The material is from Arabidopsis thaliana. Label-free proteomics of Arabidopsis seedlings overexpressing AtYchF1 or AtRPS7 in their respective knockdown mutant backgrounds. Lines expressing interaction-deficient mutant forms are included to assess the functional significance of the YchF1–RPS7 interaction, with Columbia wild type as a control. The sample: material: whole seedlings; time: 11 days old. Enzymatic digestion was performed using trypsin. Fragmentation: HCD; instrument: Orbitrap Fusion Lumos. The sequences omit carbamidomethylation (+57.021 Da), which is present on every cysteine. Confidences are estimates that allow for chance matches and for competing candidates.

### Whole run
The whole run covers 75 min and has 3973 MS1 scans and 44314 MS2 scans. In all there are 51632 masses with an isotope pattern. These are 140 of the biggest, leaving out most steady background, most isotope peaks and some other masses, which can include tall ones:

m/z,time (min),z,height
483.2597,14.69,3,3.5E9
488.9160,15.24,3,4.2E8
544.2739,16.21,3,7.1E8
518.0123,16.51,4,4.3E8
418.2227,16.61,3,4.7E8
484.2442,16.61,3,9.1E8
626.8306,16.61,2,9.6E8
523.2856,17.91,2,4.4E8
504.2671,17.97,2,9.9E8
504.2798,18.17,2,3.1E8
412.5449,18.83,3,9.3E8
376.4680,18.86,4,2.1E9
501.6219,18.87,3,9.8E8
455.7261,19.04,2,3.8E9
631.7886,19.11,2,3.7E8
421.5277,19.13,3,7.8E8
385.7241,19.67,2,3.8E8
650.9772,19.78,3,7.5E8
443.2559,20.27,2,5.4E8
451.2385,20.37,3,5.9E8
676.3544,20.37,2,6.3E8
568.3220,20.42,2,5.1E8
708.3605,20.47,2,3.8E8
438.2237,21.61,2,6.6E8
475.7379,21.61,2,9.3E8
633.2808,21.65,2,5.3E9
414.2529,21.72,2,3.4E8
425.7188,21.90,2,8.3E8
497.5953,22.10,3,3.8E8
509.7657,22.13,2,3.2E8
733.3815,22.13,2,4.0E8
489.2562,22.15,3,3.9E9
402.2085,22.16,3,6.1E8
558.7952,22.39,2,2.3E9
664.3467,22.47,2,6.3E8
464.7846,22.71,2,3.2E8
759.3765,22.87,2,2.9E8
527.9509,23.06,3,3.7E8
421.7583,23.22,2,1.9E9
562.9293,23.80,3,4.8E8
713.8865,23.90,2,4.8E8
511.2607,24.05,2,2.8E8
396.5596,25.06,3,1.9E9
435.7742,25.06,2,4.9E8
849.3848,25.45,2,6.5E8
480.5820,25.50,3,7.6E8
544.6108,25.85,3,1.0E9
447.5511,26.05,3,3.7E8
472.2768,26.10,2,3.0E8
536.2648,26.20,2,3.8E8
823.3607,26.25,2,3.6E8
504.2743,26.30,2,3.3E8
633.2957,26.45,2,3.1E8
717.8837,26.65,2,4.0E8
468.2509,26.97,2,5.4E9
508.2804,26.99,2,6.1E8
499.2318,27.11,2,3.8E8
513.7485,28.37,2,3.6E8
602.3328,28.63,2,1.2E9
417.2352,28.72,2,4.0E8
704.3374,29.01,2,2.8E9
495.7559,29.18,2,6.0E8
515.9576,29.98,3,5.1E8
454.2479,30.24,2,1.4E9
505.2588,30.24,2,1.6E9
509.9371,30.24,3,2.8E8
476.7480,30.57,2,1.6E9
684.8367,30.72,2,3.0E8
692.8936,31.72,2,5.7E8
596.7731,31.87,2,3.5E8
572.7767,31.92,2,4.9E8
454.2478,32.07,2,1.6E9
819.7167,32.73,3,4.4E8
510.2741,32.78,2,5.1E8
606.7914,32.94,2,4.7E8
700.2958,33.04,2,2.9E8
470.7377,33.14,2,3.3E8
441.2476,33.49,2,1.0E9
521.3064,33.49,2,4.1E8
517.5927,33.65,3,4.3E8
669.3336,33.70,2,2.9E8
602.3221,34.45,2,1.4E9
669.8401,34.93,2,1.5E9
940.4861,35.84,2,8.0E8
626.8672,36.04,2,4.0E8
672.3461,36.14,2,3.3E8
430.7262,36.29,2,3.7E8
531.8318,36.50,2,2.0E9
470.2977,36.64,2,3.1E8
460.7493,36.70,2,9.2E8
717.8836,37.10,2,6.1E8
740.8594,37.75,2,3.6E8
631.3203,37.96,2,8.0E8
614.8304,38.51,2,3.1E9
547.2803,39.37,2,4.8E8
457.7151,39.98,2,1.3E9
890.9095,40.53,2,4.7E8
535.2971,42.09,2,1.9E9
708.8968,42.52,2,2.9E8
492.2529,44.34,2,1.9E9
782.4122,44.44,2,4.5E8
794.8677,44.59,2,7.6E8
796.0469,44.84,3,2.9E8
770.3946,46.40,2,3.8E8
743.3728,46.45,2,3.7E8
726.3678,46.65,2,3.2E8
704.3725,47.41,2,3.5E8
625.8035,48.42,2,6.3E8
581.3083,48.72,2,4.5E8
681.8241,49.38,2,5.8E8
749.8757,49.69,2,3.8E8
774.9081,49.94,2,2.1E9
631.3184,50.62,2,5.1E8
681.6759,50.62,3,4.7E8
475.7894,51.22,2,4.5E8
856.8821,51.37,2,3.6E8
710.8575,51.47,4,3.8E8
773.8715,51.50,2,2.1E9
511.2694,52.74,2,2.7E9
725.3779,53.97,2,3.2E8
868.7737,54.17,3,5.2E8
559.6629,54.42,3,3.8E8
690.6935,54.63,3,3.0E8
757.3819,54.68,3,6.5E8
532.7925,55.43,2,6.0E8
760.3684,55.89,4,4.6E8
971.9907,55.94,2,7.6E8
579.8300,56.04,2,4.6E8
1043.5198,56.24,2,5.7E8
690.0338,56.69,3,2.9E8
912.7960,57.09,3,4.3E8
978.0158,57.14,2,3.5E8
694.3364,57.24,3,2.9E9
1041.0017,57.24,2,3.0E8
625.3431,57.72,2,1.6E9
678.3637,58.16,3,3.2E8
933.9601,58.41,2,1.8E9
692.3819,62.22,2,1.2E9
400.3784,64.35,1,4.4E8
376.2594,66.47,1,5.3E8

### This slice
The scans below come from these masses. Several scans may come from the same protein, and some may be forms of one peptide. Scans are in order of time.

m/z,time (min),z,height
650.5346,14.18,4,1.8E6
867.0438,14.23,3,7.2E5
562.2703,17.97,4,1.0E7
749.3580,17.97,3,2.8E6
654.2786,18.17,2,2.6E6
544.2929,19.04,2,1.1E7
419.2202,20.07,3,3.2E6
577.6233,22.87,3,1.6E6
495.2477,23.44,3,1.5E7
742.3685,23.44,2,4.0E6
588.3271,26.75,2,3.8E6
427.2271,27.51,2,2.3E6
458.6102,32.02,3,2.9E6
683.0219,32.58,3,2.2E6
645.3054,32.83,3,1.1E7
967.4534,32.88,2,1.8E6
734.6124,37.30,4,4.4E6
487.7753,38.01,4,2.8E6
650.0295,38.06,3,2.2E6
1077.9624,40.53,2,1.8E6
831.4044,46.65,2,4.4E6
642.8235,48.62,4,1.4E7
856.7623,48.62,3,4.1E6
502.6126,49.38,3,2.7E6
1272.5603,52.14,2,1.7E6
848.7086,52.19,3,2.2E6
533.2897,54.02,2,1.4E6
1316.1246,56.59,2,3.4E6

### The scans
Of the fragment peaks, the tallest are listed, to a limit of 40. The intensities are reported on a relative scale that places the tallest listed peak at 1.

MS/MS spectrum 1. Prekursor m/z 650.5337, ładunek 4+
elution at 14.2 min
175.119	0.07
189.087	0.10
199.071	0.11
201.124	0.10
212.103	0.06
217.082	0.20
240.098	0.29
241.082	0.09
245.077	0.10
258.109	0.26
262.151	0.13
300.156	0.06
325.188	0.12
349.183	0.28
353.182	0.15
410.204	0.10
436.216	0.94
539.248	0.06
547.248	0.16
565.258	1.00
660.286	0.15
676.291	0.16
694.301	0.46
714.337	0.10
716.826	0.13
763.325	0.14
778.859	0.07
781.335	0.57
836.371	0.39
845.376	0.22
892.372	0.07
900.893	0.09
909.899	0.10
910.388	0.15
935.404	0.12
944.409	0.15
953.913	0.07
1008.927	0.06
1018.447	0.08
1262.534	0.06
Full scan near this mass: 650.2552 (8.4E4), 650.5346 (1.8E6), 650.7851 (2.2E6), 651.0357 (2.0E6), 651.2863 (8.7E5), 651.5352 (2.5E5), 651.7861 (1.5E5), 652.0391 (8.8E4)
Fragment annotation: y1+ +R 175.119, y2+ +S 262.151, y3+ +S 349.183, y4+ +S 436.216, y5+ +E 565.258, y6+ +E 694.301, y7+ +S 781.335, b2+ +EQ 258.109, b15++ 845.376, b16++ +E 909.899, y5-H2O+ 547.248, y6-H2O+ 676.291, y7-H2O+ 763.325, y8-H2O+ 892.372, b2-H2O+ 240.098, b2-NH3+ 241.082, b3-H2O+ 353.182, b4-H2O+ 410.204, b5-H2O+ 539.248, b13-H2O++ 714.337, b14-H2O++ 778.859, b15-H2O++ 836.371, b16-H2O++ 900.893, b17-H2O++ 944.409, b18-H2O++ 1008.927, int. ST 189.087, int. ES-H2O 199.071, int. ES 217.082, int. ED 245.077, int. IGE 300.156
Best match: EQIGESTKKEAEDEDESEESSSR
Reliability: 90%
From: Metacaspase-4 (AMC4, O64517)

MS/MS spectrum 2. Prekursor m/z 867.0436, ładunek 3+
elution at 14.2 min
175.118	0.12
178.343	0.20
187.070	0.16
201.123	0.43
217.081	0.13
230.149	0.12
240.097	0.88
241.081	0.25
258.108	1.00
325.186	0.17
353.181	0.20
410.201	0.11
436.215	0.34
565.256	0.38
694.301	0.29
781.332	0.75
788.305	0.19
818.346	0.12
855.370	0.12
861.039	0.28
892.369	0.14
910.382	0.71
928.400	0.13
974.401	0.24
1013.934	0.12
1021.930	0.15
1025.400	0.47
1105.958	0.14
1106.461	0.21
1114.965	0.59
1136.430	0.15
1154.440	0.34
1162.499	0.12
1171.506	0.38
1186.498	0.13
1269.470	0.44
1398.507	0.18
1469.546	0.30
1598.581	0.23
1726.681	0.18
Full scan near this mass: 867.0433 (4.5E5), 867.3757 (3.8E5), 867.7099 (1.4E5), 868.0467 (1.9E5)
Same neutral mass as scan 1, in a different charge state and at about the same time. Shared peaks include scan 1's b2+, y1+, y4+, y5+, y6+ and y7+.
Fragment annotation: y1+ +R 175.118, y4+ +SSS 436.215, y5+ +E 565.256, y6+ +E 694.301, y7+ +S 781.332, y8+ +E 910.382, y9+ +D 1025.400, y10+ +E 1154.440, y11+ +D 1269.470, y12+ +E 1398.507, y13+ +A 1469.546, y14+ +E 1598.581, y15+ +K 1726.681, y18++ +STK 1021.930, y20++ +GE 1114.965, y21++ +I 1171.506, b2+ +EQ 258.108, y8-H2O+ 892.369, y10-H2O+ 1136.430, y20-H2O++ 1105.958, y20-NH3++ 1106.461, y21-H2O++ 1162.499, b2-H2O+ 240.097, b2-NH3+ 241.081, b3-H2O+ 353.181, b4-H2O+ 410.201, precursor-H2O+++ 861.039, int. GE 187.070, int. ES 217.081, int. TK 230.149
Best match: EQIGESTKKEAEDEDESEESSSR
Reliability: 99%
From: Metacaspase-4 (AMC4, O64517)

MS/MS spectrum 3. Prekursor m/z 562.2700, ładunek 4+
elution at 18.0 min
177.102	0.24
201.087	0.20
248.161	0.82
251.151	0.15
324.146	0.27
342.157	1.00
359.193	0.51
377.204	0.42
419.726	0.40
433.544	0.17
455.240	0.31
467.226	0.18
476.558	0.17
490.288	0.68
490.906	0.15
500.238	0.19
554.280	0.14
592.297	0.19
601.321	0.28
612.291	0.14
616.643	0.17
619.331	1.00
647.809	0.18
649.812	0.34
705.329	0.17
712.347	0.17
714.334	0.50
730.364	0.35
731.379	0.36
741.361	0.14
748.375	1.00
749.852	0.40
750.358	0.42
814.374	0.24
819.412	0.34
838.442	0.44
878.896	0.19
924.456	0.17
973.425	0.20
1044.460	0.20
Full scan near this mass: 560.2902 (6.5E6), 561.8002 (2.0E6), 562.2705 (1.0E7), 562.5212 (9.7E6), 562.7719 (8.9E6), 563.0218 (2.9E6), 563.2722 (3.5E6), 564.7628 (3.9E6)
Fragment annotation: y2+ +TK 248.161, y3+ +E 377.204, y4+ +I 490.288, y5+ +E 619.331, y6+ +E 748.375, y7+ +A 819.412, b3+ +GFH 342.157, b4+ +I 455.240, b11++ 592.297, b12++ +D 649.812, b12+++ 433.544, b13++ +E 714.334, b13+++ 476.558, b14++ +A 749.852, b14+++ 500.238, b15++ +E 814.374, b16++ +E 878.896, y3-H2O+ 359.193, y5-H2O+ 601.321, b3-H2O+ 324.146, b13-H2O++ 705.329, a2+ 177.102, int. EA 201.087, int. HI 251.151, b14++ isotope 750.358
Best match: GFHIGGNKKDEDEAEEIETK
Reliability: 99%
From: Metacaspase-4 (AMC4, O64517)

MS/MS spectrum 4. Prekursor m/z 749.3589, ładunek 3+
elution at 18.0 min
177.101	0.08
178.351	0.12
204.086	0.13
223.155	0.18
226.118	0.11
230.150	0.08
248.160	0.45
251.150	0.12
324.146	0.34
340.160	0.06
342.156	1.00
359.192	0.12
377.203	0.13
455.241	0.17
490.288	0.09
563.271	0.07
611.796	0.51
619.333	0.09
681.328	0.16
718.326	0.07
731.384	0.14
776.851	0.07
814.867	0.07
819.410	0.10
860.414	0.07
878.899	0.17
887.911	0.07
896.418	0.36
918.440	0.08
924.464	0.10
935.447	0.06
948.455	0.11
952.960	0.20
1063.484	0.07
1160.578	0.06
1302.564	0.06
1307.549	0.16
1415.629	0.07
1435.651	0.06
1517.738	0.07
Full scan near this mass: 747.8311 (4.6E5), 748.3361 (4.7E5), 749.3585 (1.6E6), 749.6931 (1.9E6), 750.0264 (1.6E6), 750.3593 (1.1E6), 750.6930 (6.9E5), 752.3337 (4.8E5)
Same neutral mass as scan 3, at another charge and at about the same time. Shared peaks include scan 3's b3+, b4+, b16++, y2+, y3+, y4+, y5+ and y7+.
Fragment annotation: y2+ +TK 248.160, y3+ +E 377.203, y4+ +I 490.288, y5+ +E 619.333, y7+ +AE 819.410, y8+ +E 948.455, y9+ +D 1063.484, y11+ +DE 1307.549, y12+ +K 1435.651, y12++ 718.326, y16++ 896.418, y17++ +I 952.960, y18+++ +H 681.328, b3+ +GFH 342.156, b4+ +I 455.241, b16++ 878.899, b17++ +I 935.447, y2-H2O+ 230.150, y3-H2O+ 359.192, y16-NH3++ 887.911, b3-H2O+ 324.146, a2+ 177.101, int. HI-CO 223.155, int. HI 251.150
Best match: GFHIGGNKKDEDEAEEIETK
Reliability: 99%
From: Metacaspase-4 (AMC4, O64517)

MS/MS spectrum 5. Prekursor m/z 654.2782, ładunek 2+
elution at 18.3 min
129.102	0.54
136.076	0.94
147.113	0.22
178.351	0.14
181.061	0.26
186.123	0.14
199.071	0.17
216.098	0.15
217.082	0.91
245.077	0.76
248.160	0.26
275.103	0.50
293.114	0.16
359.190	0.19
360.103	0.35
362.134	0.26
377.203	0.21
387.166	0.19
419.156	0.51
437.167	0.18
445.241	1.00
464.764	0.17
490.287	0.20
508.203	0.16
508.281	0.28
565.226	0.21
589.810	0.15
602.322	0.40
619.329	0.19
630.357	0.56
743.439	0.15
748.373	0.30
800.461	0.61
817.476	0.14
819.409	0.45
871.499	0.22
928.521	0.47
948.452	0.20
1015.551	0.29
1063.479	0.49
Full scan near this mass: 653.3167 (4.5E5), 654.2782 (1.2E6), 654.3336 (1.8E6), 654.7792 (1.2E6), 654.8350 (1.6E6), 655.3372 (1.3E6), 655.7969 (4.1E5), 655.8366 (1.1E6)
Against scan 3, this peptide measures about 938.51 Da lighter. Shared peaks include that scan's y2+, y3+, y4+, y5+, y6+ and y7+.
Fragment annotation: y1+ +K 147.113, y2+ +T 248.160, y3+ +E 377.203, y4+ +I 490.287, y5+ +E 619.329, y6+ +E 748.373, y7+ +A 819.409, y8+ +E 948.452, y9+ +D 1063.479, b2+ +DE 245.077, b3+ +D 360.103, y1-H2O+ 129.102, y3-H2O+ 359.190, a2+ 217.082
Best match: DEDEAEEIETK
Reliability: 99%
From: Metacaspase-4 (AMC4, O64517)

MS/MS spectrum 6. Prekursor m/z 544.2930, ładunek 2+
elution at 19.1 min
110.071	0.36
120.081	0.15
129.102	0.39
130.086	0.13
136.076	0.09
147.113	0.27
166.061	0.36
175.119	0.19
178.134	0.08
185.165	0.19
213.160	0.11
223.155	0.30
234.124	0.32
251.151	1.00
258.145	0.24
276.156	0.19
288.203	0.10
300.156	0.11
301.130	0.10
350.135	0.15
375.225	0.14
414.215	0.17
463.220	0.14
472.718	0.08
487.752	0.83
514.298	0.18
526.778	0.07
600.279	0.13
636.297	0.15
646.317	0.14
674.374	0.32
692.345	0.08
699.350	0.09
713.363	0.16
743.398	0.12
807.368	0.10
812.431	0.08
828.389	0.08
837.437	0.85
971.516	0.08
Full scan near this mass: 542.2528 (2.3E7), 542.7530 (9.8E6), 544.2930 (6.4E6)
Fragment annotation: y1+ +K 147.113, y2+ +E 276.156, y3+ +V 375.225, y6+ +GEL 674.374, y7+ +Y 837.437, y8++ +H 487.752, b2+ +LH 251.151, b3+ +Y 414.215, b5+ +GE 600.279, b6+ +L 713.363, b7+ +V 812.431, y1-H2O+ 129.102, y1-NH3+ 130.086, y2-H2O+ 258.145, a2+ 223.155, int. LV-CO 185.165, int. LV 213.160, int. GEL 300.156, int. HY 301.130, int. YGE 350.135, int. YGEL 463.220, imm. H 110.071, imm. Y 136.076
Best match: LHYGELVEK
Reliability: 99%
From: 4-hydroxy-3-methylbut-2-enyl diphosphate reductase, chloroplastic (ISPH, Q94B35)

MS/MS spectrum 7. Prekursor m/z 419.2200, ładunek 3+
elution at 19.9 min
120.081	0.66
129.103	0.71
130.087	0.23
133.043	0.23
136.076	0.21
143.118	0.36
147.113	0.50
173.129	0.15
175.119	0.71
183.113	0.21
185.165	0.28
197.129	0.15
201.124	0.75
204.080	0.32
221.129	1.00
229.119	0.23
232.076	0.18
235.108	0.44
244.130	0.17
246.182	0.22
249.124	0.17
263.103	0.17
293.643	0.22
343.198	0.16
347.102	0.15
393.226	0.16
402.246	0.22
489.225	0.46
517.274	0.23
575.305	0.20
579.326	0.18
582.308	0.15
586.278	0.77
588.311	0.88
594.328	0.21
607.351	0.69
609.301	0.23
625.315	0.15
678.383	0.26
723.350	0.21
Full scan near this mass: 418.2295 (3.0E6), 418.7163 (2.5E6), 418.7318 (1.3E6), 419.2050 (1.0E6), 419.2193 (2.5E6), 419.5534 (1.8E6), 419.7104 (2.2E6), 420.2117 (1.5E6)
Fragment annotation: y1+ +R 175.119, y4+ +PGC 489.225, y5+ +P 586.278, y5++ 293.643, b2+ +DL 229.119, a2+ 201.124, int. VDK 343.198, imm. C(cam) 133.043
Best match: DLVDKVPPGCR
Reliability: 90%
From: Metacaspase-4 (AMC4, O64517)

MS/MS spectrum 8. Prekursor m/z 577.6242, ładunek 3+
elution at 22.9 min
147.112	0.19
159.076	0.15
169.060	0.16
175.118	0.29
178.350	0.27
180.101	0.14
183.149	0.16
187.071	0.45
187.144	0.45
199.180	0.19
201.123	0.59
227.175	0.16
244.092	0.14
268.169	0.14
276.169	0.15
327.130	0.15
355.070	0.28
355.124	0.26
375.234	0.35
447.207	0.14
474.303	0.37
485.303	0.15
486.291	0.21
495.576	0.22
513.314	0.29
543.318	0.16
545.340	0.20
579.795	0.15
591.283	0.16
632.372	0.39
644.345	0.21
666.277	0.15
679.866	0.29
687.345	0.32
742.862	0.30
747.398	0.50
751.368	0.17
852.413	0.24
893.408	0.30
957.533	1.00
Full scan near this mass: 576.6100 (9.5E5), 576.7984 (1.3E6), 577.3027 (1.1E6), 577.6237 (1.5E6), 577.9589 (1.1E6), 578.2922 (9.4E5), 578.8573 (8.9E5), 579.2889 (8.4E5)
Fragment annotation: y1+ +R 175.118, y3+ +LS 375.234, y4+ +V 474.303, y5+ +A 545.340, y6+ +S 632.372, y7+ +D 747.398, y9+ +PI 957.533, y10++ +K 543.318, y12++ +SD 644.345, y13++ +A 679.866, b2+ +EG 187.071, b3+ +G 244.092, b2-H2O+ 169.060, b4-H2O+ 355.124, a2+ 159.076, int. LS 201.123
Best match: EGGEASDKPIDSAVLSR
Reliability: 99%
From: Calcium-dependent protein kinase 9 (CPK9, Q38868) (or a close relative)

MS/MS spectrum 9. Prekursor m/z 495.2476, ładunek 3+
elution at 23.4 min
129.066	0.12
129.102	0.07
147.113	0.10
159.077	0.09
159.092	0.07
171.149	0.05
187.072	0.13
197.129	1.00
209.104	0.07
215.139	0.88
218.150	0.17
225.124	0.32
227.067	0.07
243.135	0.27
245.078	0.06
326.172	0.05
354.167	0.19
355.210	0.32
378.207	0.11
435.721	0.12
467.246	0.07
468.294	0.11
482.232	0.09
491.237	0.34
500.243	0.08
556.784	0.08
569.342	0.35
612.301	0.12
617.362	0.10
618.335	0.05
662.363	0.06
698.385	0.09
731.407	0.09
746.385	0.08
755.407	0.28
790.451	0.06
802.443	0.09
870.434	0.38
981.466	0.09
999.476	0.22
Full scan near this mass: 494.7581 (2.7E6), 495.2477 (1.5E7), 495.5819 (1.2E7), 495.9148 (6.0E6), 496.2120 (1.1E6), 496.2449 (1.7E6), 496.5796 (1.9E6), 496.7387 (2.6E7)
Fragment annotation: y1+ +K 147.113, y2+ +A 218.150, y3+ +H 355.210, y4+ +I 468.294, y5+ +T 569.342, y6+ +E 698.385, y7+ +G 755.407, y7++ 378.207, y8+ +D 870.434, y8++ 435.721, y9+ +E 999.476, y9++ 500.243, y10++ +L 556.784, b2+ +EI 243.135, y1-H2O+ 129.102, y9-H2O+ 981.466, y9-H2O++ 491.237, y11-H2O++ 612.301, b2-H2O+ 225.124, b3-H2O+ 354.167, b4-H2O+ 467.246, a2+ 215.139, int. GE-CO 159.077, int. GE 187.072, int. HA 209.104, int. ED-H2O 227.067, int. ED 245.078
Best match: EIELEDGETIHAK
Reliability: 99%
From: Metacaspase-4 (AMC4, O64517)

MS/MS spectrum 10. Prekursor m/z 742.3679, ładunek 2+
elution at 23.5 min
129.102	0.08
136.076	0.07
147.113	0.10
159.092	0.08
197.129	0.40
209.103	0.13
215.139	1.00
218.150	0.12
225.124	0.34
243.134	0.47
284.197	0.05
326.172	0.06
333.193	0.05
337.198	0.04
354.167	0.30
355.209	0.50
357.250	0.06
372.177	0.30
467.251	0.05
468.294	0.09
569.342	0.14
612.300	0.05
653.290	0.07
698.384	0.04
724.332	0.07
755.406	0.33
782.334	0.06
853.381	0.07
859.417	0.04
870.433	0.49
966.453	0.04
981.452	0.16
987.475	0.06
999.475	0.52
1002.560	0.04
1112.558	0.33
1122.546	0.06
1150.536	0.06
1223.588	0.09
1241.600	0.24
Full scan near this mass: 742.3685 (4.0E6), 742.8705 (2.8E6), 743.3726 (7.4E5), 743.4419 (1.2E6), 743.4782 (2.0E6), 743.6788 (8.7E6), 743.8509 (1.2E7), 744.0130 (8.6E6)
Same neutral mass as scan 9, in a different charge state and at about the same time. The peaks in common include that scan's y2+, y3+, y4+, y5+, y6+, y7+, y8+ and y9+.
Fragment annotation: y1+ +K 147.113, y2+ +A 218.150, y3+ +H 355.209, y4+ +I 468.294, y5+ +T 569.342, y6+ +E 698.384, y7+ +G 755.406, y8+ +D 870.433, y9+ +E 999.475, y10+ +L 1112.558, y11+ +E 1241.600, b2+ +EI 243.134, b3+ +E 372.177, y1-H2O+ 129.102, y3-H2O+ 337.198, y11-H2O+ 1223.588, y11-H2O++ 612.300, b2-H2O+ 225.124, b3-H2O+ 354.167, b4-H2O+ 467.251, a2+ 215.139, int. HA 209.103
Best match: EIELEDGETIHAK
Reliability: 99%
From: Metacaspase-4 (AMC4, O64517)

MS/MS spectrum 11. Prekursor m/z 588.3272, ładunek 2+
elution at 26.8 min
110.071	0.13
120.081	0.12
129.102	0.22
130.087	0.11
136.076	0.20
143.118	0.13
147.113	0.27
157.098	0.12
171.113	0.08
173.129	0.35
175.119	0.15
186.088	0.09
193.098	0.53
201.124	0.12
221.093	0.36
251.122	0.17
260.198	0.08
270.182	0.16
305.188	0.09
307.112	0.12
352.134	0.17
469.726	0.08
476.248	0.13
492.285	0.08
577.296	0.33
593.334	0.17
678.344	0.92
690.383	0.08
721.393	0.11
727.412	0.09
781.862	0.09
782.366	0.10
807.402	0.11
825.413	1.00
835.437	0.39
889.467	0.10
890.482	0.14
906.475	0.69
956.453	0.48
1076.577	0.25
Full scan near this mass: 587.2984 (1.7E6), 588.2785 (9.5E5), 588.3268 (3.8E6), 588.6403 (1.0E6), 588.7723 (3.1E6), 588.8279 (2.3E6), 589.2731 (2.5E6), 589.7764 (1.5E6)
Fragment annotation: y1+ +K 147.113, y2+ +L 260.198, y4+ +TM 492.285, y5+ +T 593.334, y6+ +Q 721.393, y7+ +N 835.437, y8+ +A 906.475, y10+ +GI 1076.577, b2+ +VG 157.098, b3+ +I 270.182, y1-NH3+ 130.087, a2+ 129.102
Best match: VGIANQTTMLK
Reliability: 99%
From: 4-hydroxy-3-methylbut-2-enyl diphosphate reductase, chloroplastic (ISPH, Q94B35)
Further peaks fit a co-eluting peptide: GYMFTTTAER [z=2] - y1+ 175.119, b2+ 221.093, b3+ 352.134, y4+ 476.248, y5+ 577.296, y6+ 678.344, y7+ 825.413, y8+ 956.453

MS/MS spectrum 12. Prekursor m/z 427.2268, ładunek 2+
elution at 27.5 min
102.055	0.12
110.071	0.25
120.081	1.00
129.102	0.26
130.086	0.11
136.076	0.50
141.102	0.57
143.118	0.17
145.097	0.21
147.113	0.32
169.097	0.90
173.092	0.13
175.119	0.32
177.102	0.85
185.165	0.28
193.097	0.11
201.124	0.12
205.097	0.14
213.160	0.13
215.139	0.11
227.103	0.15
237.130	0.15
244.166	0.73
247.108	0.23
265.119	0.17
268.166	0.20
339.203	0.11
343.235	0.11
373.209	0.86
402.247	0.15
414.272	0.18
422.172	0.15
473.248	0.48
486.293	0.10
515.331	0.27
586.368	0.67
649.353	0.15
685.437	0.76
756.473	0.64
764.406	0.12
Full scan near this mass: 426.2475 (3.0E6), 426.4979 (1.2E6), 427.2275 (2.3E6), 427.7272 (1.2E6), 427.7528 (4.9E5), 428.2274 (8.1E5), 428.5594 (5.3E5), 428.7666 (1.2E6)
Fragment annotation: y1+ +K 147.113, y3+ +PE 373.209, y4+ +I 486.293, y5+ +Y 649.353, b2+ +GF 205.097, y1-H2O+ 129.102, y1-NH3+ 130.086, a2+ 177.102, imm. E 102.055, imm. F 120.081, imm. Y 136.076
Best match: GFYIPEK
Reliability: 80%
Next best: EYFAVPK [10%]
Another sequence also explains some of the peaks.
From: Cytochrome P450 705A5 (CYP705A5, Q9FI39) (or a close relative), if the peptide is right

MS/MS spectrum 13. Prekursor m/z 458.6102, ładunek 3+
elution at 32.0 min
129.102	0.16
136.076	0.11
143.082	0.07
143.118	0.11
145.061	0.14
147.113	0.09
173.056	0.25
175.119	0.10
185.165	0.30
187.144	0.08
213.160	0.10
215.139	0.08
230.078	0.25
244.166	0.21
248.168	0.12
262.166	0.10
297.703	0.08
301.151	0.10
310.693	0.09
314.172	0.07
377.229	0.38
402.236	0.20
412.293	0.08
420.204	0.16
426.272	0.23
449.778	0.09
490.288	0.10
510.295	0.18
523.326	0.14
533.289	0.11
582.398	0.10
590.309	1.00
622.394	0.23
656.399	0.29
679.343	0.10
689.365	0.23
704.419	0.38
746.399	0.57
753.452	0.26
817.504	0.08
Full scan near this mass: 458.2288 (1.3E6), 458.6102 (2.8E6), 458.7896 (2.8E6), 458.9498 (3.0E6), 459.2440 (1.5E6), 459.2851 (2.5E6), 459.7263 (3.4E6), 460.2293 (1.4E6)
Fragment annotation: y1+ +K 147.113, y4+ +PGT 402.236, y6+ +NY 679.343, b4+ 412.293, b6+ +IG 582.398, y1-H2O+ 129.102, imm. Y 136.076
Best match: KAVLIGINYPGTK
Reliability: 90%
From: Metacaspase-4 (AMC4, O64517) (or a close relative)

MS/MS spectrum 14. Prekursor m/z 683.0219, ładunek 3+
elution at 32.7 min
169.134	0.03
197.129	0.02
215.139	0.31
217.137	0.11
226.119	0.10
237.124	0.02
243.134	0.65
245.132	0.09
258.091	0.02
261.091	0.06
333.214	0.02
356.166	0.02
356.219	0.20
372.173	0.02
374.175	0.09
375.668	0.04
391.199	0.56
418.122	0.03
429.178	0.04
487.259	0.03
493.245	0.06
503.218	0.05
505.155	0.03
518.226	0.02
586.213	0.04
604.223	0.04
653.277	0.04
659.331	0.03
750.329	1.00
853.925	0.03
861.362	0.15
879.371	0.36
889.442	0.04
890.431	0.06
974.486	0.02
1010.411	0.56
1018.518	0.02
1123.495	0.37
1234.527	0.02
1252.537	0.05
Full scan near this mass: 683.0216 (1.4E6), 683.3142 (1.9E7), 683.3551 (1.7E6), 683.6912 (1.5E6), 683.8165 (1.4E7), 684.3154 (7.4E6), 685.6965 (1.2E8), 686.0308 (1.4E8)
Fragment annotation: y8+ 890.431, y9+ +K 1018.518, y15++ 853.925, y16++ +A 889.442
Best match: VGIANQTTMLKGETEEIGR
Reliability: 90%
From: 4-hydroxy-3-methylbut-2-enyl diphosphate reductase, chloroplastic (ISPH, Q94B35)
Further peaks fit a co-eluting peptide: LEIMEPCCSVK [z=2] - b2+ 243.134, y3+ 333.214, b3+ 356.219, b4+ 487.259, y4+ 493.245, y5+ 653.277, y6+ 750.329, y7+ 879.371, y8+ 1010.411, y9+ 1123.495, y10+ 1252.537

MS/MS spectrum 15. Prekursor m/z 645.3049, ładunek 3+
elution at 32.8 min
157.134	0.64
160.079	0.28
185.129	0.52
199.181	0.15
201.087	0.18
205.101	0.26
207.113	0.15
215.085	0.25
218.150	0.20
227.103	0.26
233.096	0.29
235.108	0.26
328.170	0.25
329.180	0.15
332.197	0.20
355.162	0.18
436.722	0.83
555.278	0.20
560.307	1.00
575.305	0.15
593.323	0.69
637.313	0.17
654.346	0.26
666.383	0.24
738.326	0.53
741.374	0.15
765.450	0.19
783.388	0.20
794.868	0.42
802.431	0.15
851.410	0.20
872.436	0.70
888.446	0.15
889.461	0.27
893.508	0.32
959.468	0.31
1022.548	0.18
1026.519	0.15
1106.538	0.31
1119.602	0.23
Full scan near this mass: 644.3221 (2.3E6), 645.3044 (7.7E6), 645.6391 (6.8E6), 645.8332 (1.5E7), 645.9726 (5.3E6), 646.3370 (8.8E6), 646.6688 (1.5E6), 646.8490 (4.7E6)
Fragment annotation: y2+ +AK 218.150, y5+ +IDE 575.305, y8+ +GGL 802.431, y9+ +S 889.461, y10+ +H 1026.519, y14++ 738.326, y15++ +I 794.868, y16++ +I 851.410, b2+ +MT 233.096, y3-H2O+ 329.180, y9-NH3+ 872.436, y9-NH3++ 436.722, b2-H2O+ 215.085, b3-H2O+ 328.170, a2+ 205.101
Best match: MTIISDSCHSGGLIDEAK
Reliability: 90%
From: Metacaspase-4 (AMC4, O64517)

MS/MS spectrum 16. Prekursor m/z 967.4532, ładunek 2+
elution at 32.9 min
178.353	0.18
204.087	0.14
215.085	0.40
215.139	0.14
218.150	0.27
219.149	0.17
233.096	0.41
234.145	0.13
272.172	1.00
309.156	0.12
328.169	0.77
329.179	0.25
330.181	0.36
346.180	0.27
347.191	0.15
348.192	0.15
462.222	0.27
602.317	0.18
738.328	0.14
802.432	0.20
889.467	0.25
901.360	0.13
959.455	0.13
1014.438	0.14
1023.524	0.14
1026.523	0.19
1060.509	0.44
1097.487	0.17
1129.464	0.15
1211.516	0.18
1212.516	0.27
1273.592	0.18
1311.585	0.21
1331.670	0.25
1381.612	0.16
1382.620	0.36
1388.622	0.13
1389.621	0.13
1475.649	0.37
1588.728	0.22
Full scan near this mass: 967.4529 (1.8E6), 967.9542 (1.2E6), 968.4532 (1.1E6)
Same neutral mass as scan 15, at another charge and at about the same time. Recurring here: that scan's b2+, y2+, y8+, y9+, y10+ and y14++.
Fragment annotation: y2+ +AK 218.150, y3+ +E 347.191, y4+ +D 462.222, y8+ 802.432, y9+ +S 889.467, y10+ +H 1026.523, y12+ +SC 1273.592, y13+ +D 1388.622, y14+ +S 1475.649, y14++ 738.328, y15+ +I 1588.728, b2+ +MT 233.096, b3+ +I 346.180, y3-H2O+ 329.179, b2-H2O+ 215.085, b3-H2O+ 328.169, int. TI 215.139, y13+ isotope 1389.621
Best match: MTIISDSCHSGGLIDEAK
Reliability: 99%
From: Metacaspase-4 (AMC4, O64517)

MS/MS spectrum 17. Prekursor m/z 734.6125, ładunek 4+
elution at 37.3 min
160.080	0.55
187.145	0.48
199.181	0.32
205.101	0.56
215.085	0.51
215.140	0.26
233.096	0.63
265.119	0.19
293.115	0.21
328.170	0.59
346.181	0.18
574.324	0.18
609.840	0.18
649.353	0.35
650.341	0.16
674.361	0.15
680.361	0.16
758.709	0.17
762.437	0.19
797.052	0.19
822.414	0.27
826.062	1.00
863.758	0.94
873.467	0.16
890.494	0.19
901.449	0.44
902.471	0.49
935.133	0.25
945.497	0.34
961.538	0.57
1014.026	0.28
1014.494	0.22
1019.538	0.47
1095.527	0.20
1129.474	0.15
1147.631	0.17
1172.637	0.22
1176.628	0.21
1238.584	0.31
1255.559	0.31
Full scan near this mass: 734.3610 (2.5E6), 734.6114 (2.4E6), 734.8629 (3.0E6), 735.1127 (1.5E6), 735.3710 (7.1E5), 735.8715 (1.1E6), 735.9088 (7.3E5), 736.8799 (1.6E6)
Fragment annotation: y6+ 649.353, y7+ +I 762.437, y8+ +Q 890.494, y9+ +E 1019.538, y10+ +K 1147.631, y10++ 574.324, y11++ +A 609.840, y12++ +E 674.361, y16++ 873.467, y18++ +SG 945.497, y19++ +H 1014.026, y21+++ +SC 758.709, y22+++ +D 797.052, y23++ +S 1238.584, y23+++ 826.062, y24+++ +I 863.758, y25+++ +I 901.449, y26+++ +T 935.133, b2+ +MT 233.096, b3+ +I 346.181, b2-H2O+ 215.085, b3-H2O+ 328.170, a2+ 205.101, int. TI-CO 187.145, int. TI 215.140
Best match: MTIISDSCHSGGLIDEAKEQIGESTKK isolated at M+1
Reliability: 99%
From: Metacaspase-4 (AMC4, O64517)

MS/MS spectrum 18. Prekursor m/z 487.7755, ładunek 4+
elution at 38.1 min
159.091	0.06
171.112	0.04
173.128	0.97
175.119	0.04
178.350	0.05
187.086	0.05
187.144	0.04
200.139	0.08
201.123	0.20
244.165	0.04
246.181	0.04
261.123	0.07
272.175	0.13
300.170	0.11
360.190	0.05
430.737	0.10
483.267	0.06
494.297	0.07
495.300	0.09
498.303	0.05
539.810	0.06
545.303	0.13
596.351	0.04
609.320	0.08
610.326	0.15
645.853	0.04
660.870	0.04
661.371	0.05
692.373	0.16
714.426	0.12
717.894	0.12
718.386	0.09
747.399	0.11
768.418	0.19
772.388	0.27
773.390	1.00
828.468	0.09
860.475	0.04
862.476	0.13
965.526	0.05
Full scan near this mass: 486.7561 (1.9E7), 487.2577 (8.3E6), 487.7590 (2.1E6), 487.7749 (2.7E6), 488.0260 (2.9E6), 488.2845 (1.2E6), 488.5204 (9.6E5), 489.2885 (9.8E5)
Fragment annotation: y1+ +R 175.119, y6+ 714.426, y7+ +N 828.468, y8+ +H 965.526, y8++ 483.267, y9++ +I 539.810, y10++ +I 596.351, y11++ +E 660.870, y12++ +N 717.894, y13++ +T 768.418, b2+ +LW 300.170, b10-NH3++ 609.320, a2+ 272.175, imm. W 159.091, y11++ isotope 661.371
Best match: LWITNEIIHNPTVNKR
Reliability: 99%
From: 4-hydroxy-3-methylbut-2-enyl diphosphate reductase, chloroplastic (ISPH, Q94B35)

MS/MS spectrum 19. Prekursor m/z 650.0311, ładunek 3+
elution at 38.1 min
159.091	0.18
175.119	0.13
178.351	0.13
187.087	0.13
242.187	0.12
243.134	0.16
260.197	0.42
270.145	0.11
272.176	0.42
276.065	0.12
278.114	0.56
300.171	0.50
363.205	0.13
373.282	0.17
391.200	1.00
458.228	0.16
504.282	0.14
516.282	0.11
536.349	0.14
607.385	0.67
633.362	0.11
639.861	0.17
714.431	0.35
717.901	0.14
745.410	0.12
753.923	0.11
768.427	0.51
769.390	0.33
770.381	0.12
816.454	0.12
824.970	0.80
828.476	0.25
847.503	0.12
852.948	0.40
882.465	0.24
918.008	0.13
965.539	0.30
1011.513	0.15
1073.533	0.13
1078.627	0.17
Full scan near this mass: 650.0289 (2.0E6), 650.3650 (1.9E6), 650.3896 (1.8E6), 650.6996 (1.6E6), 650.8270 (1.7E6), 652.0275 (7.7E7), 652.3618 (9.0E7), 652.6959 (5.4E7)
The same neutral mass as scan 18, at another charge and at about the same time. Recurring here: that scan's b2+, y1+, y6+, y7+, y8+, y12++ and y13++.
Fragment annotation: y1+ +R 175.119, y6+ 714.431, y7+ +N 828.476, y8+ +H 965.539, y9+ +I 1078.627, y12++ +NEI 717.901, y13++ +T 768.427, y14++ +I 824.970, y15++ +W 918.008, b2+ +LW 300.171, y14-NH3++ 816.454, a2+ 272.176, int. ITNE 458.228, imm. W 159.091
Best match: LWITNEIIHNPTVNKR
Reliability: 99%
From: 4-hydroxy-3-methylbut-2-enyl diphosphate reductase, chloroplastic (ISPH, Q94B35)

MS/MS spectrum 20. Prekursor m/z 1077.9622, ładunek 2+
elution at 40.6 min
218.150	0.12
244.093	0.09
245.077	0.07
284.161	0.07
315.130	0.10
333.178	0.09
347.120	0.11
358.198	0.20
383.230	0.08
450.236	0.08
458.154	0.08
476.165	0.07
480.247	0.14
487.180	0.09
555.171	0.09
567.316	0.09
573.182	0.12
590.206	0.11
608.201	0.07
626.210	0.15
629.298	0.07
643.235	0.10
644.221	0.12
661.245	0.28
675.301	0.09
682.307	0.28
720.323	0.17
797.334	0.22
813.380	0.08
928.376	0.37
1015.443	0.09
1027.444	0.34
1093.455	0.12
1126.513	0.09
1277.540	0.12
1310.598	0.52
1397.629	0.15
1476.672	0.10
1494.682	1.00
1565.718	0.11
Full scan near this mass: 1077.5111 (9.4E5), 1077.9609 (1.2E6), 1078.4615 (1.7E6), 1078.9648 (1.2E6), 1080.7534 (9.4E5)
Fragment annotation: y2+ +AK 218.150, y3+ +D 333.178, y4+ +F 480.247, y6+ +SD 682.307, y7+ +D 797.334, y8+ +M 928.376, y9+ +V 1027.444, y10+ +V 1126.513, y12+ +PS 1310.598, y13+ +S 1397.629, y14+ +P 1494.682, y15+ +A 1565.718, b4+ 347.120, b5+ +E 476.165, b6+ +N 590.206, b7+ +A 661.245, y14-H2O+ 1476.672, b5-H2O+ 458.154, b6-NH3+ 573.182, b7-H2O+ 643.235, b7-NH3+ 644.221, int. EN 244.093, int. DE 245.077, int. PSV 284.161, int. ENA 315.130, int. PSVV 383.230, int. PSPSVV 567.316, int. PSVVMD 629.298
Best match: SSGDENAPSPSVVMDSDFDAK
Reliability: 99%
From: 4-hydroxy-3-methylbut-2-enyl diphosphate reductase, chloroplastic (ISPH, Q94B35)

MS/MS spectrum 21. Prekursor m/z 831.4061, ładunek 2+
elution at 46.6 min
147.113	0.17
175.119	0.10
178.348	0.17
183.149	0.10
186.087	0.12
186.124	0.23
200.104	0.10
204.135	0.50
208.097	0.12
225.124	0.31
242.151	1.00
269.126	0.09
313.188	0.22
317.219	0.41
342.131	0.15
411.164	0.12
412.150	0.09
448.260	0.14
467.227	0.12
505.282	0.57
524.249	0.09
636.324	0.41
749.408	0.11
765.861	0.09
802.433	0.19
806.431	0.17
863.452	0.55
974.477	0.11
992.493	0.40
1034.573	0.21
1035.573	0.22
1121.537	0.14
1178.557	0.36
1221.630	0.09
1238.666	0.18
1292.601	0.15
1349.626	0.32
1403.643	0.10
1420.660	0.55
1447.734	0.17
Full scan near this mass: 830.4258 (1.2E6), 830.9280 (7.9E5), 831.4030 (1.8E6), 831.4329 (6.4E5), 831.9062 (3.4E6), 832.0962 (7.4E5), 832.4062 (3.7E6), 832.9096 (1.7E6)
Fragment annotation: y1+ +K 147.113, y2+ +G 204.135, y3+ +L 317.219, y4+ +M 448.260, y5+ +G 505.282, y6+ +M 636.324, y7+ +L 749.408, y8+ +G 806.431, y9+ +G 863.452, y10+ +E 992.493, y11+ +E 1121.537, y12+ +G 1178.557, y13+ +N 1292.601, y14+ +G 1349.626, y15+ +A 1420.660, b2+ +LQ 242.151, b3+ +A 313.188, y2-H2O+ 186.124, y10-H2O+ 974.477, y15-NH3+ 1403.643, y16-H2O++ 765.861, b2-NH3+ 225.124, b5-NH3+ 467.227, b6-NH3+ 524.249, int. QA 200.104
Best match: LQAGNGEEGGLMGMLGK
Reliability: 99%
From: Metacaspase-4 (AMC4, O64517)

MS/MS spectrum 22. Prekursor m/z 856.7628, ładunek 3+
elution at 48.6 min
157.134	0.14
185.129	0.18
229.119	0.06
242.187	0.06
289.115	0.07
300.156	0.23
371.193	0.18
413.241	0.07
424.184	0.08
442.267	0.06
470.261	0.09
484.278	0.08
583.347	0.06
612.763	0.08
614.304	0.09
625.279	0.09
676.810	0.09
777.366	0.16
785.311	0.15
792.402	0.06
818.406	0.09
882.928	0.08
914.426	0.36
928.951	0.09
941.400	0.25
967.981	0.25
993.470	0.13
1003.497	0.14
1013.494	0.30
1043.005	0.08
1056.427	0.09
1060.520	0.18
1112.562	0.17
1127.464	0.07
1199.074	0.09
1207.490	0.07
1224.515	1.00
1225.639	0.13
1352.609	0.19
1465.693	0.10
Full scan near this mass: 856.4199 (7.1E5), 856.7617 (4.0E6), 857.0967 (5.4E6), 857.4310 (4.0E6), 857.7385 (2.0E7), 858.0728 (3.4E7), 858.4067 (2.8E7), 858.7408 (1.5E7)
Fragment annotation: y6+ 614.304, y7+ +Y 777.366, y8+ +H 914.426, y9+ +V 1013.494, y10+ +V 1112.562, y11+ +L 1225.639, y15++ 792.402, y18++ +SAD 928.951, y19++ +E 993.470, y20++ +V 1043.005, b2+ +AL 185.129, b4+ +AD 371.193, b5+ +L 484.278, b6+ +V 583.347, a2+ 157.134, int. LAD 300.156, int. LADL 413.241
Best match: ALADLVESADSGDVLVVHYSGHGTR
Reliability: 98%
From: Metacaspase-4 (AMC4, O64517)
Further peaks fit a co-eluting peptide: SSGGYNAGLEGLLKPADGVCGCFNK [z=3] - b4+ 289.115, y5+ 625.279, y6+ 785.311, y8+ 941.400, y9+ 1056.427, y10+ 1127.464, y11+ 1224.515, y12+ 1352.609, y13+ 1465.693

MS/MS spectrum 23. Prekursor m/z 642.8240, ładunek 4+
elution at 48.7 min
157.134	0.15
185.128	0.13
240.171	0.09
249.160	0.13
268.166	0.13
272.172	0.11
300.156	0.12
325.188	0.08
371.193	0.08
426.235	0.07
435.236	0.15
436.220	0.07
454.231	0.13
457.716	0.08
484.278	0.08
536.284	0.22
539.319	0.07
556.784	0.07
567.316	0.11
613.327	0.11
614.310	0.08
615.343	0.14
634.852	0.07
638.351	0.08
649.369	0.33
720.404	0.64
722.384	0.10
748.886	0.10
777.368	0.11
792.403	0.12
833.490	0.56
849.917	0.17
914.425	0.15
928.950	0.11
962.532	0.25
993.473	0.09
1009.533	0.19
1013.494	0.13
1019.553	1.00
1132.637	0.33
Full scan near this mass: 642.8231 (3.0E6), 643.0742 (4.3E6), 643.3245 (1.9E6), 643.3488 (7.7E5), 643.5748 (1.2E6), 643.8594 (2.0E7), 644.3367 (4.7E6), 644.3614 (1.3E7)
Same neutral mass as scan 22, at another charge and at about the same time. Recurring here: scan 22's b4+, b5+, y7+, y8+, y9+, y15++, y18++ and y19++.
Fragment annotation: y7+ 777.368, y8+ +H 914.425, y8++ 457.716, y9+ +V 1013.494, y10++ +V 556.784, y11++ +L 613.327, y14++ +GDV 748.886, y15++ +S 792.403, y16++ +D 849.917, y18++ +SA 928.950, y19++ +E 993.473, b2+ +AL 185.128, b4+ +AD 371.193, b5+ +L 484.278, a2+ 157.134, int. LAD 300.156
Best match: ALADLVESADSGDVLVVHYSGHGTR
Reliability: 99%
From: Metacaspase-4 (AMC4, O64517)

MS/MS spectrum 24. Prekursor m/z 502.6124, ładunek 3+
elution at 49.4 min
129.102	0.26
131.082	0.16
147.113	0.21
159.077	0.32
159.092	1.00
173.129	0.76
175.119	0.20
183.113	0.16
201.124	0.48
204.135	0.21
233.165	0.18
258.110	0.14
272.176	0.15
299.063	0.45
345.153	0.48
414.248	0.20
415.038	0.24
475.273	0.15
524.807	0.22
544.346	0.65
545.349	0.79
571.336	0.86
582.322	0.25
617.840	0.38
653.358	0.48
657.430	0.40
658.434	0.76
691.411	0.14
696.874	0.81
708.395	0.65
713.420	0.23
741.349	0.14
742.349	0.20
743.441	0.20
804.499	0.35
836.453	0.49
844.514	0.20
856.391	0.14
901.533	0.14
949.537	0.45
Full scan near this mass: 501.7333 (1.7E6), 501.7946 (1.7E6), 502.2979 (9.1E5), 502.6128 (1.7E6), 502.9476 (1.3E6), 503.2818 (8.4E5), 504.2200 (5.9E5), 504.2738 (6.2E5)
Fragment annotation: y1+ +R 175.119, y4+ +PWL 571.336, y5+ +H 708.395, y6+ +Q 836.453, y7+ +L 949.537, y7++ 475.273, y8++ +V 524.807, y9++ +D 582.322, y10++ +A 617.840, y11++ +A 653.358, y12++ +S 696.874, b2+ +IS 201.124, b2-H2O+ 183.113, a2+ 173.129, int. SA-CO 131.082, int. SA 159.077, int. AAD 258.110, imm. W 159.092
Best match: ISAADVLQHPWLR
Reliability: 99%
From: Calcium-dependent protein kinase 9 (CPK9, Q38868)

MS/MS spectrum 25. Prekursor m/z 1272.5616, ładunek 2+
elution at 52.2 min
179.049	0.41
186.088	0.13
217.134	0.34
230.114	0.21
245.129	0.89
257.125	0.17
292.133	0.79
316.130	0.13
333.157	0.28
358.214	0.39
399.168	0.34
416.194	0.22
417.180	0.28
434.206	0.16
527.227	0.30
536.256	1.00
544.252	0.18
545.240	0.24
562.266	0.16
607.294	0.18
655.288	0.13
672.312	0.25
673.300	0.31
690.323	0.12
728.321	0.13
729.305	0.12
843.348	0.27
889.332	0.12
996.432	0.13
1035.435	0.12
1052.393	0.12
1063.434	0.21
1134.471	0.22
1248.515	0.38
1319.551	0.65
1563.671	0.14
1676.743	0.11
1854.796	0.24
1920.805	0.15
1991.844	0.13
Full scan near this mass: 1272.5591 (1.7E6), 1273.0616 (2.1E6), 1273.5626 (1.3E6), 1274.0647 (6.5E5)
Fragment annotation: y1+ +C 179.049, y2+ +I 292.133, y4+ +PF 536.256, y5+ +A 607.294, y16+ 1854.796, b2+ +QG 186.088, b3+ +F 333.157, b4+ +T 434.206, b5+ +Q 562.266, b6+ +Q 690.323, b3-NH3+ 316.130, b4-H2O+ 416.194, b4-NH3+ 417.180, b5-H2O+ 544.252, b5-NH3+ 545.240, b6-H2O+ 672.312, b6-NH3+ 673.300, b17-NH3+ 1920.805, b18-NH3+ 1991.844, b18-NH3++ 996.432, int. PF-CO 217.134, int. TQ 230.114, int. PF 245.129, int. QQ 257.125, int. PFI 358.214, int. PGLYCH 728.321
Best match: QGFTQQPGLYCHDGYANAPFIC
Reliability: 90%
From: Metacaspase-4 (AMC4, O64517)

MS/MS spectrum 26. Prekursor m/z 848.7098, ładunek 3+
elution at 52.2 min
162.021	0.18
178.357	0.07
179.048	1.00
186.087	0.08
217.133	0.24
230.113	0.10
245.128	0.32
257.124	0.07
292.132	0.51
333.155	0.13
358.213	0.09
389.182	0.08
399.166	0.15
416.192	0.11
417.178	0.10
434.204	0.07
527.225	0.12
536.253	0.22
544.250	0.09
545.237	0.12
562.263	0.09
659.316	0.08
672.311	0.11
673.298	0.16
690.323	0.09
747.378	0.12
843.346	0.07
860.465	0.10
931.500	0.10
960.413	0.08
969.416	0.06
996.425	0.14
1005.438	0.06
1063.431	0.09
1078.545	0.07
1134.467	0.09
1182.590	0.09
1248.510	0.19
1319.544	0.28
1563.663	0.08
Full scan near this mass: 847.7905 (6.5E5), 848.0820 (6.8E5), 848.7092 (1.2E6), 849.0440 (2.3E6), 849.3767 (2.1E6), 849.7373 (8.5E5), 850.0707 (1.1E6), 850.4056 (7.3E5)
Same neutral mass as scan 25, at another charge and at about the same time. The peaks in common include that scan's b2+, b3+, b4+, b5+, b6+, y1+, y2+ and y4+.
Fragment annotation: y1+ +C 179.048, y2+ +I 292.132, y4+ +PF 536.253, b2+ +QG 186.087, b3+ +F 333.155, b4+ +T 434.204, b5+ +Q 562.263, b6+ +Q 690.323, b17++ 969.416, b4-H2O+ 416.192, b4-NH3+ 417.178, b5-H2O+ 544.250, b5-NH3+ 545.237, b6-H2O+ 672.311, b6-NH3+ 673.298, b17-H2O++ 960.413, b18-NH3++ 996.425, int. PF-CO 217.133, int. TQ 230.113, int. PF 245.128, int. QQ 257.124, int. PFI 358.213
Best match: QGFTQQPGLYCHDGYANAPFIC
Reliability: 90%
From: Metacaspase-4 (AMC4, O64517)

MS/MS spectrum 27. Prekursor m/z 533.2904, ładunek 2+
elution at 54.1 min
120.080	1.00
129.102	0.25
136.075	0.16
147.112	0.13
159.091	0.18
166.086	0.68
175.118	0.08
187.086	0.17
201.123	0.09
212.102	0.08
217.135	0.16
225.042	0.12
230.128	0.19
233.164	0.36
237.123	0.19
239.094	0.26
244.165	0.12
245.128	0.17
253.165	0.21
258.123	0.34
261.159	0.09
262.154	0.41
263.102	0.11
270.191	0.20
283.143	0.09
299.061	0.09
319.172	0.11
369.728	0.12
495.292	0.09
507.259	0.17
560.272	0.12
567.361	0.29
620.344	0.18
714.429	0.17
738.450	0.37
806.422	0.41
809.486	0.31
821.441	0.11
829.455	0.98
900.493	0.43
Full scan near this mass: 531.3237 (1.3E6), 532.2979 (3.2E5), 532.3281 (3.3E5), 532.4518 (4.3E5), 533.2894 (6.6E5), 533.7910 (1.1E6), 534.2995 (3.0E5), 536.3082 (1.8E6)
Fragment annotation: y1+ +F 166.086, y2+ +A 237.123, b2+ +IR 270.191, b5+ +PSL 567.361, b6+ +F 714.429, b7+ +D 829.455, b8+ +A 900.493, b2-NH3+ 253.165, int. SL 201.123, int. LF-CO 233.164, int. LF 261.159, int. FD 263.102, int. PSLFD 560.272, imm. F 120.080
Best match: IRPSLFDAF
Reliability: 99%
From: Metacaspase-4 (AMC4, O64517)

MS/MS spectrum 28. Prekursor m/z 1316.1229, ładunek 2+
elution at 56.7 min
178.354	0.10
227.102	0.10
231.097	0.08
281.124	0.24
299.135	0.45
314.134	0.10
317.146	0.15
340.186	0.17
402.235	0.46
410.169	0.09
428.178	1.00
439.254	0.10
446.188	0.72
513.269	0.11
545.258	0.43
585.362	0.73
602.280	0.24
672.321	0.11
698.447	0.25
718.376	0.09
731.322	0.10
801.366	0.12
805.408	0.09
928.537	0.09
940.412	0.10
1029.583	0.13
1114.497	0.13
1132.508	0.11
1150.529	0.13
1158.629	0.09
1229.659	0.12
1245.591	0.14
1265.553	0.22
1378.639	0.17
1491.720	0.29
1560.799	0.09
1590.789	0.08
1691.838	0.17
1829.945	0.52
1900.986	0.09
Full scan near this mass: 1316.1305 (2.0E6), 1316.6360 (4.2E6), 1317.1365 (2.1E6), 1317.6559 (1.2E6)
Fragment annotation: y4+ 402.235, y7+ +STQ 718.376, y8+ +S 805.408, y11+ +TDE 1150.529, y12+ +D 1265.553, y13+ +I 1378.639, y14+ +L 1491.720, y15+ +V 1590.789, y16+ +T 1691.838, b8+ 940.412, y5-NH3+ 513.269, y11-H2O+ 1132.508, int. STQ-H2O 299.135, int. STQ 317.146
Best match: YGFSEENITVLIDTDESSTQPTGK
Reliability: 90%
From: Metacaspase-4 (AMC4, O64517)

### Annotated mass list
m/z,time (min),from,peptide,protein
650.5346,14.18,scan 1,EQIGESTKKEAEDEDESEESSSR,AMC4
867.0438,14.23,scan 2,EQIGESTKKEAEDEDESEESSSR,AMC4
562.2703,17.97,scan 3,GFHIGGNKKDEDEAEEIETK,AMC4
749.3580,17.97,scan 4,GFHIGGNKKDEDEAEEIETK,AMC4
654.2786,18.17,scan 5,DEDEAEEIETK,AMC4
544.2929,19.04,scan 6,LHYGELVEK,ISPH
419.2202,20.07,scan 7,DLVDKVPPGCR,AMC4
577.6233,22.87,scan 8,EGGEASDKPIDSAVLSR,CPK9 (or a close relative)
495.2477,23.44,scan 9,EIELEDGETIHAK,AMC4
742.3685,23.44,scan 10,EIELEDGETIHAK,AMC4
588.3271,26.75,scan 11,VGIANQTTMLK,ISPH
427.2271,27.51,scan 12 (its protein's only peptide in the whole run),GFYIPEK (uncertain),"CYP705A5 (or a close relative), if the peptide is right (rests on one peptide)"
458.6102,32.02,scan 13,KAVLIGINYPGTK,AMC4 (or a close relative)
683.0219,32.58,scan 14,VGIANQTTMLKGETEEIGR,ISPH
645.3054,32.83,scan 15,MTIISDSCHSGGLIDEAK,AMC4
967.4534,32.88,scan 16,MTIISDSCHSGGLIDEAK,AMC4
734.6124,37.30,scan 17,MTIISDSCHSGGLIDEAKEQIGESTKK isolated at M+1,AMC4
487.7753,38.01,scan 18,LWITNEIIHNPTVNKR,ISPH
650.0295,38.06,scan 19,LWITNEIIHNPTVNKR,ISPH
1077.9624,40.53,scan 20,SSGDENAPSPSVVMDSDFDAK,ISPH
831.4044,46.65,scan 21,LQAGNGEEGGLMGMLGK,AMC4
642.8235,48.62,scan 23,ALADLVESADSGDVLVVHYSGHGTR,AMC4
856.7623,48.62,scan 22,ALADLVESADSGDVLVVHYSGHGTR,AMC4
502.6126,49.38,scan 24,ISAADVLQHPWLR,CPK9
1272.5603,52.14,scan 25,QGFTQQPGLYCHDGYANAPFIC,AMC4
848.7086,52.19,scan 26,QGFTQQPGLYCHDGYANAPFIC,AMC4
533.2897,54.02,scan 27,IRPSLFDAF,AMC4
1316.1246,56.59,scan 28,YGFSEENITVLIDTDESSTQPTGK,AMC4

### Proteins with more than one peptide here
- Scans 1, 2, 3, 4, 5, 7, 9, 10, 13, 15, 16, 17, 21, 22, 23, 25, 26, 27 and 28: 13 peptides of Metacaspase-4 (AMC4, O64517). These scans cover residues 4-16, 37-60, 65-89, 121-172, 191-223, 250-258, 277-293 and 397-418 of its 418 residues. 1 of the peptides could also come from a close relative.
- Scans 6, 11, 14, 18, 19 and 20: 5 peptides of 4-hydroxy-3-methylbut-2-enyl diphosphate reductase, chloroplastic (ISPH, Q94B35). These scans cover residues 40-60, 144-159, 306-324 and 415-423 of its 466 residues.
- Scans 8 and 24: 2 peptides of Calcium-dependent protein kinase 9 (CPK9, Q38868). These scans cover residues 338-367 of its 541 residues. 1 of the peptides could also come from a close relative.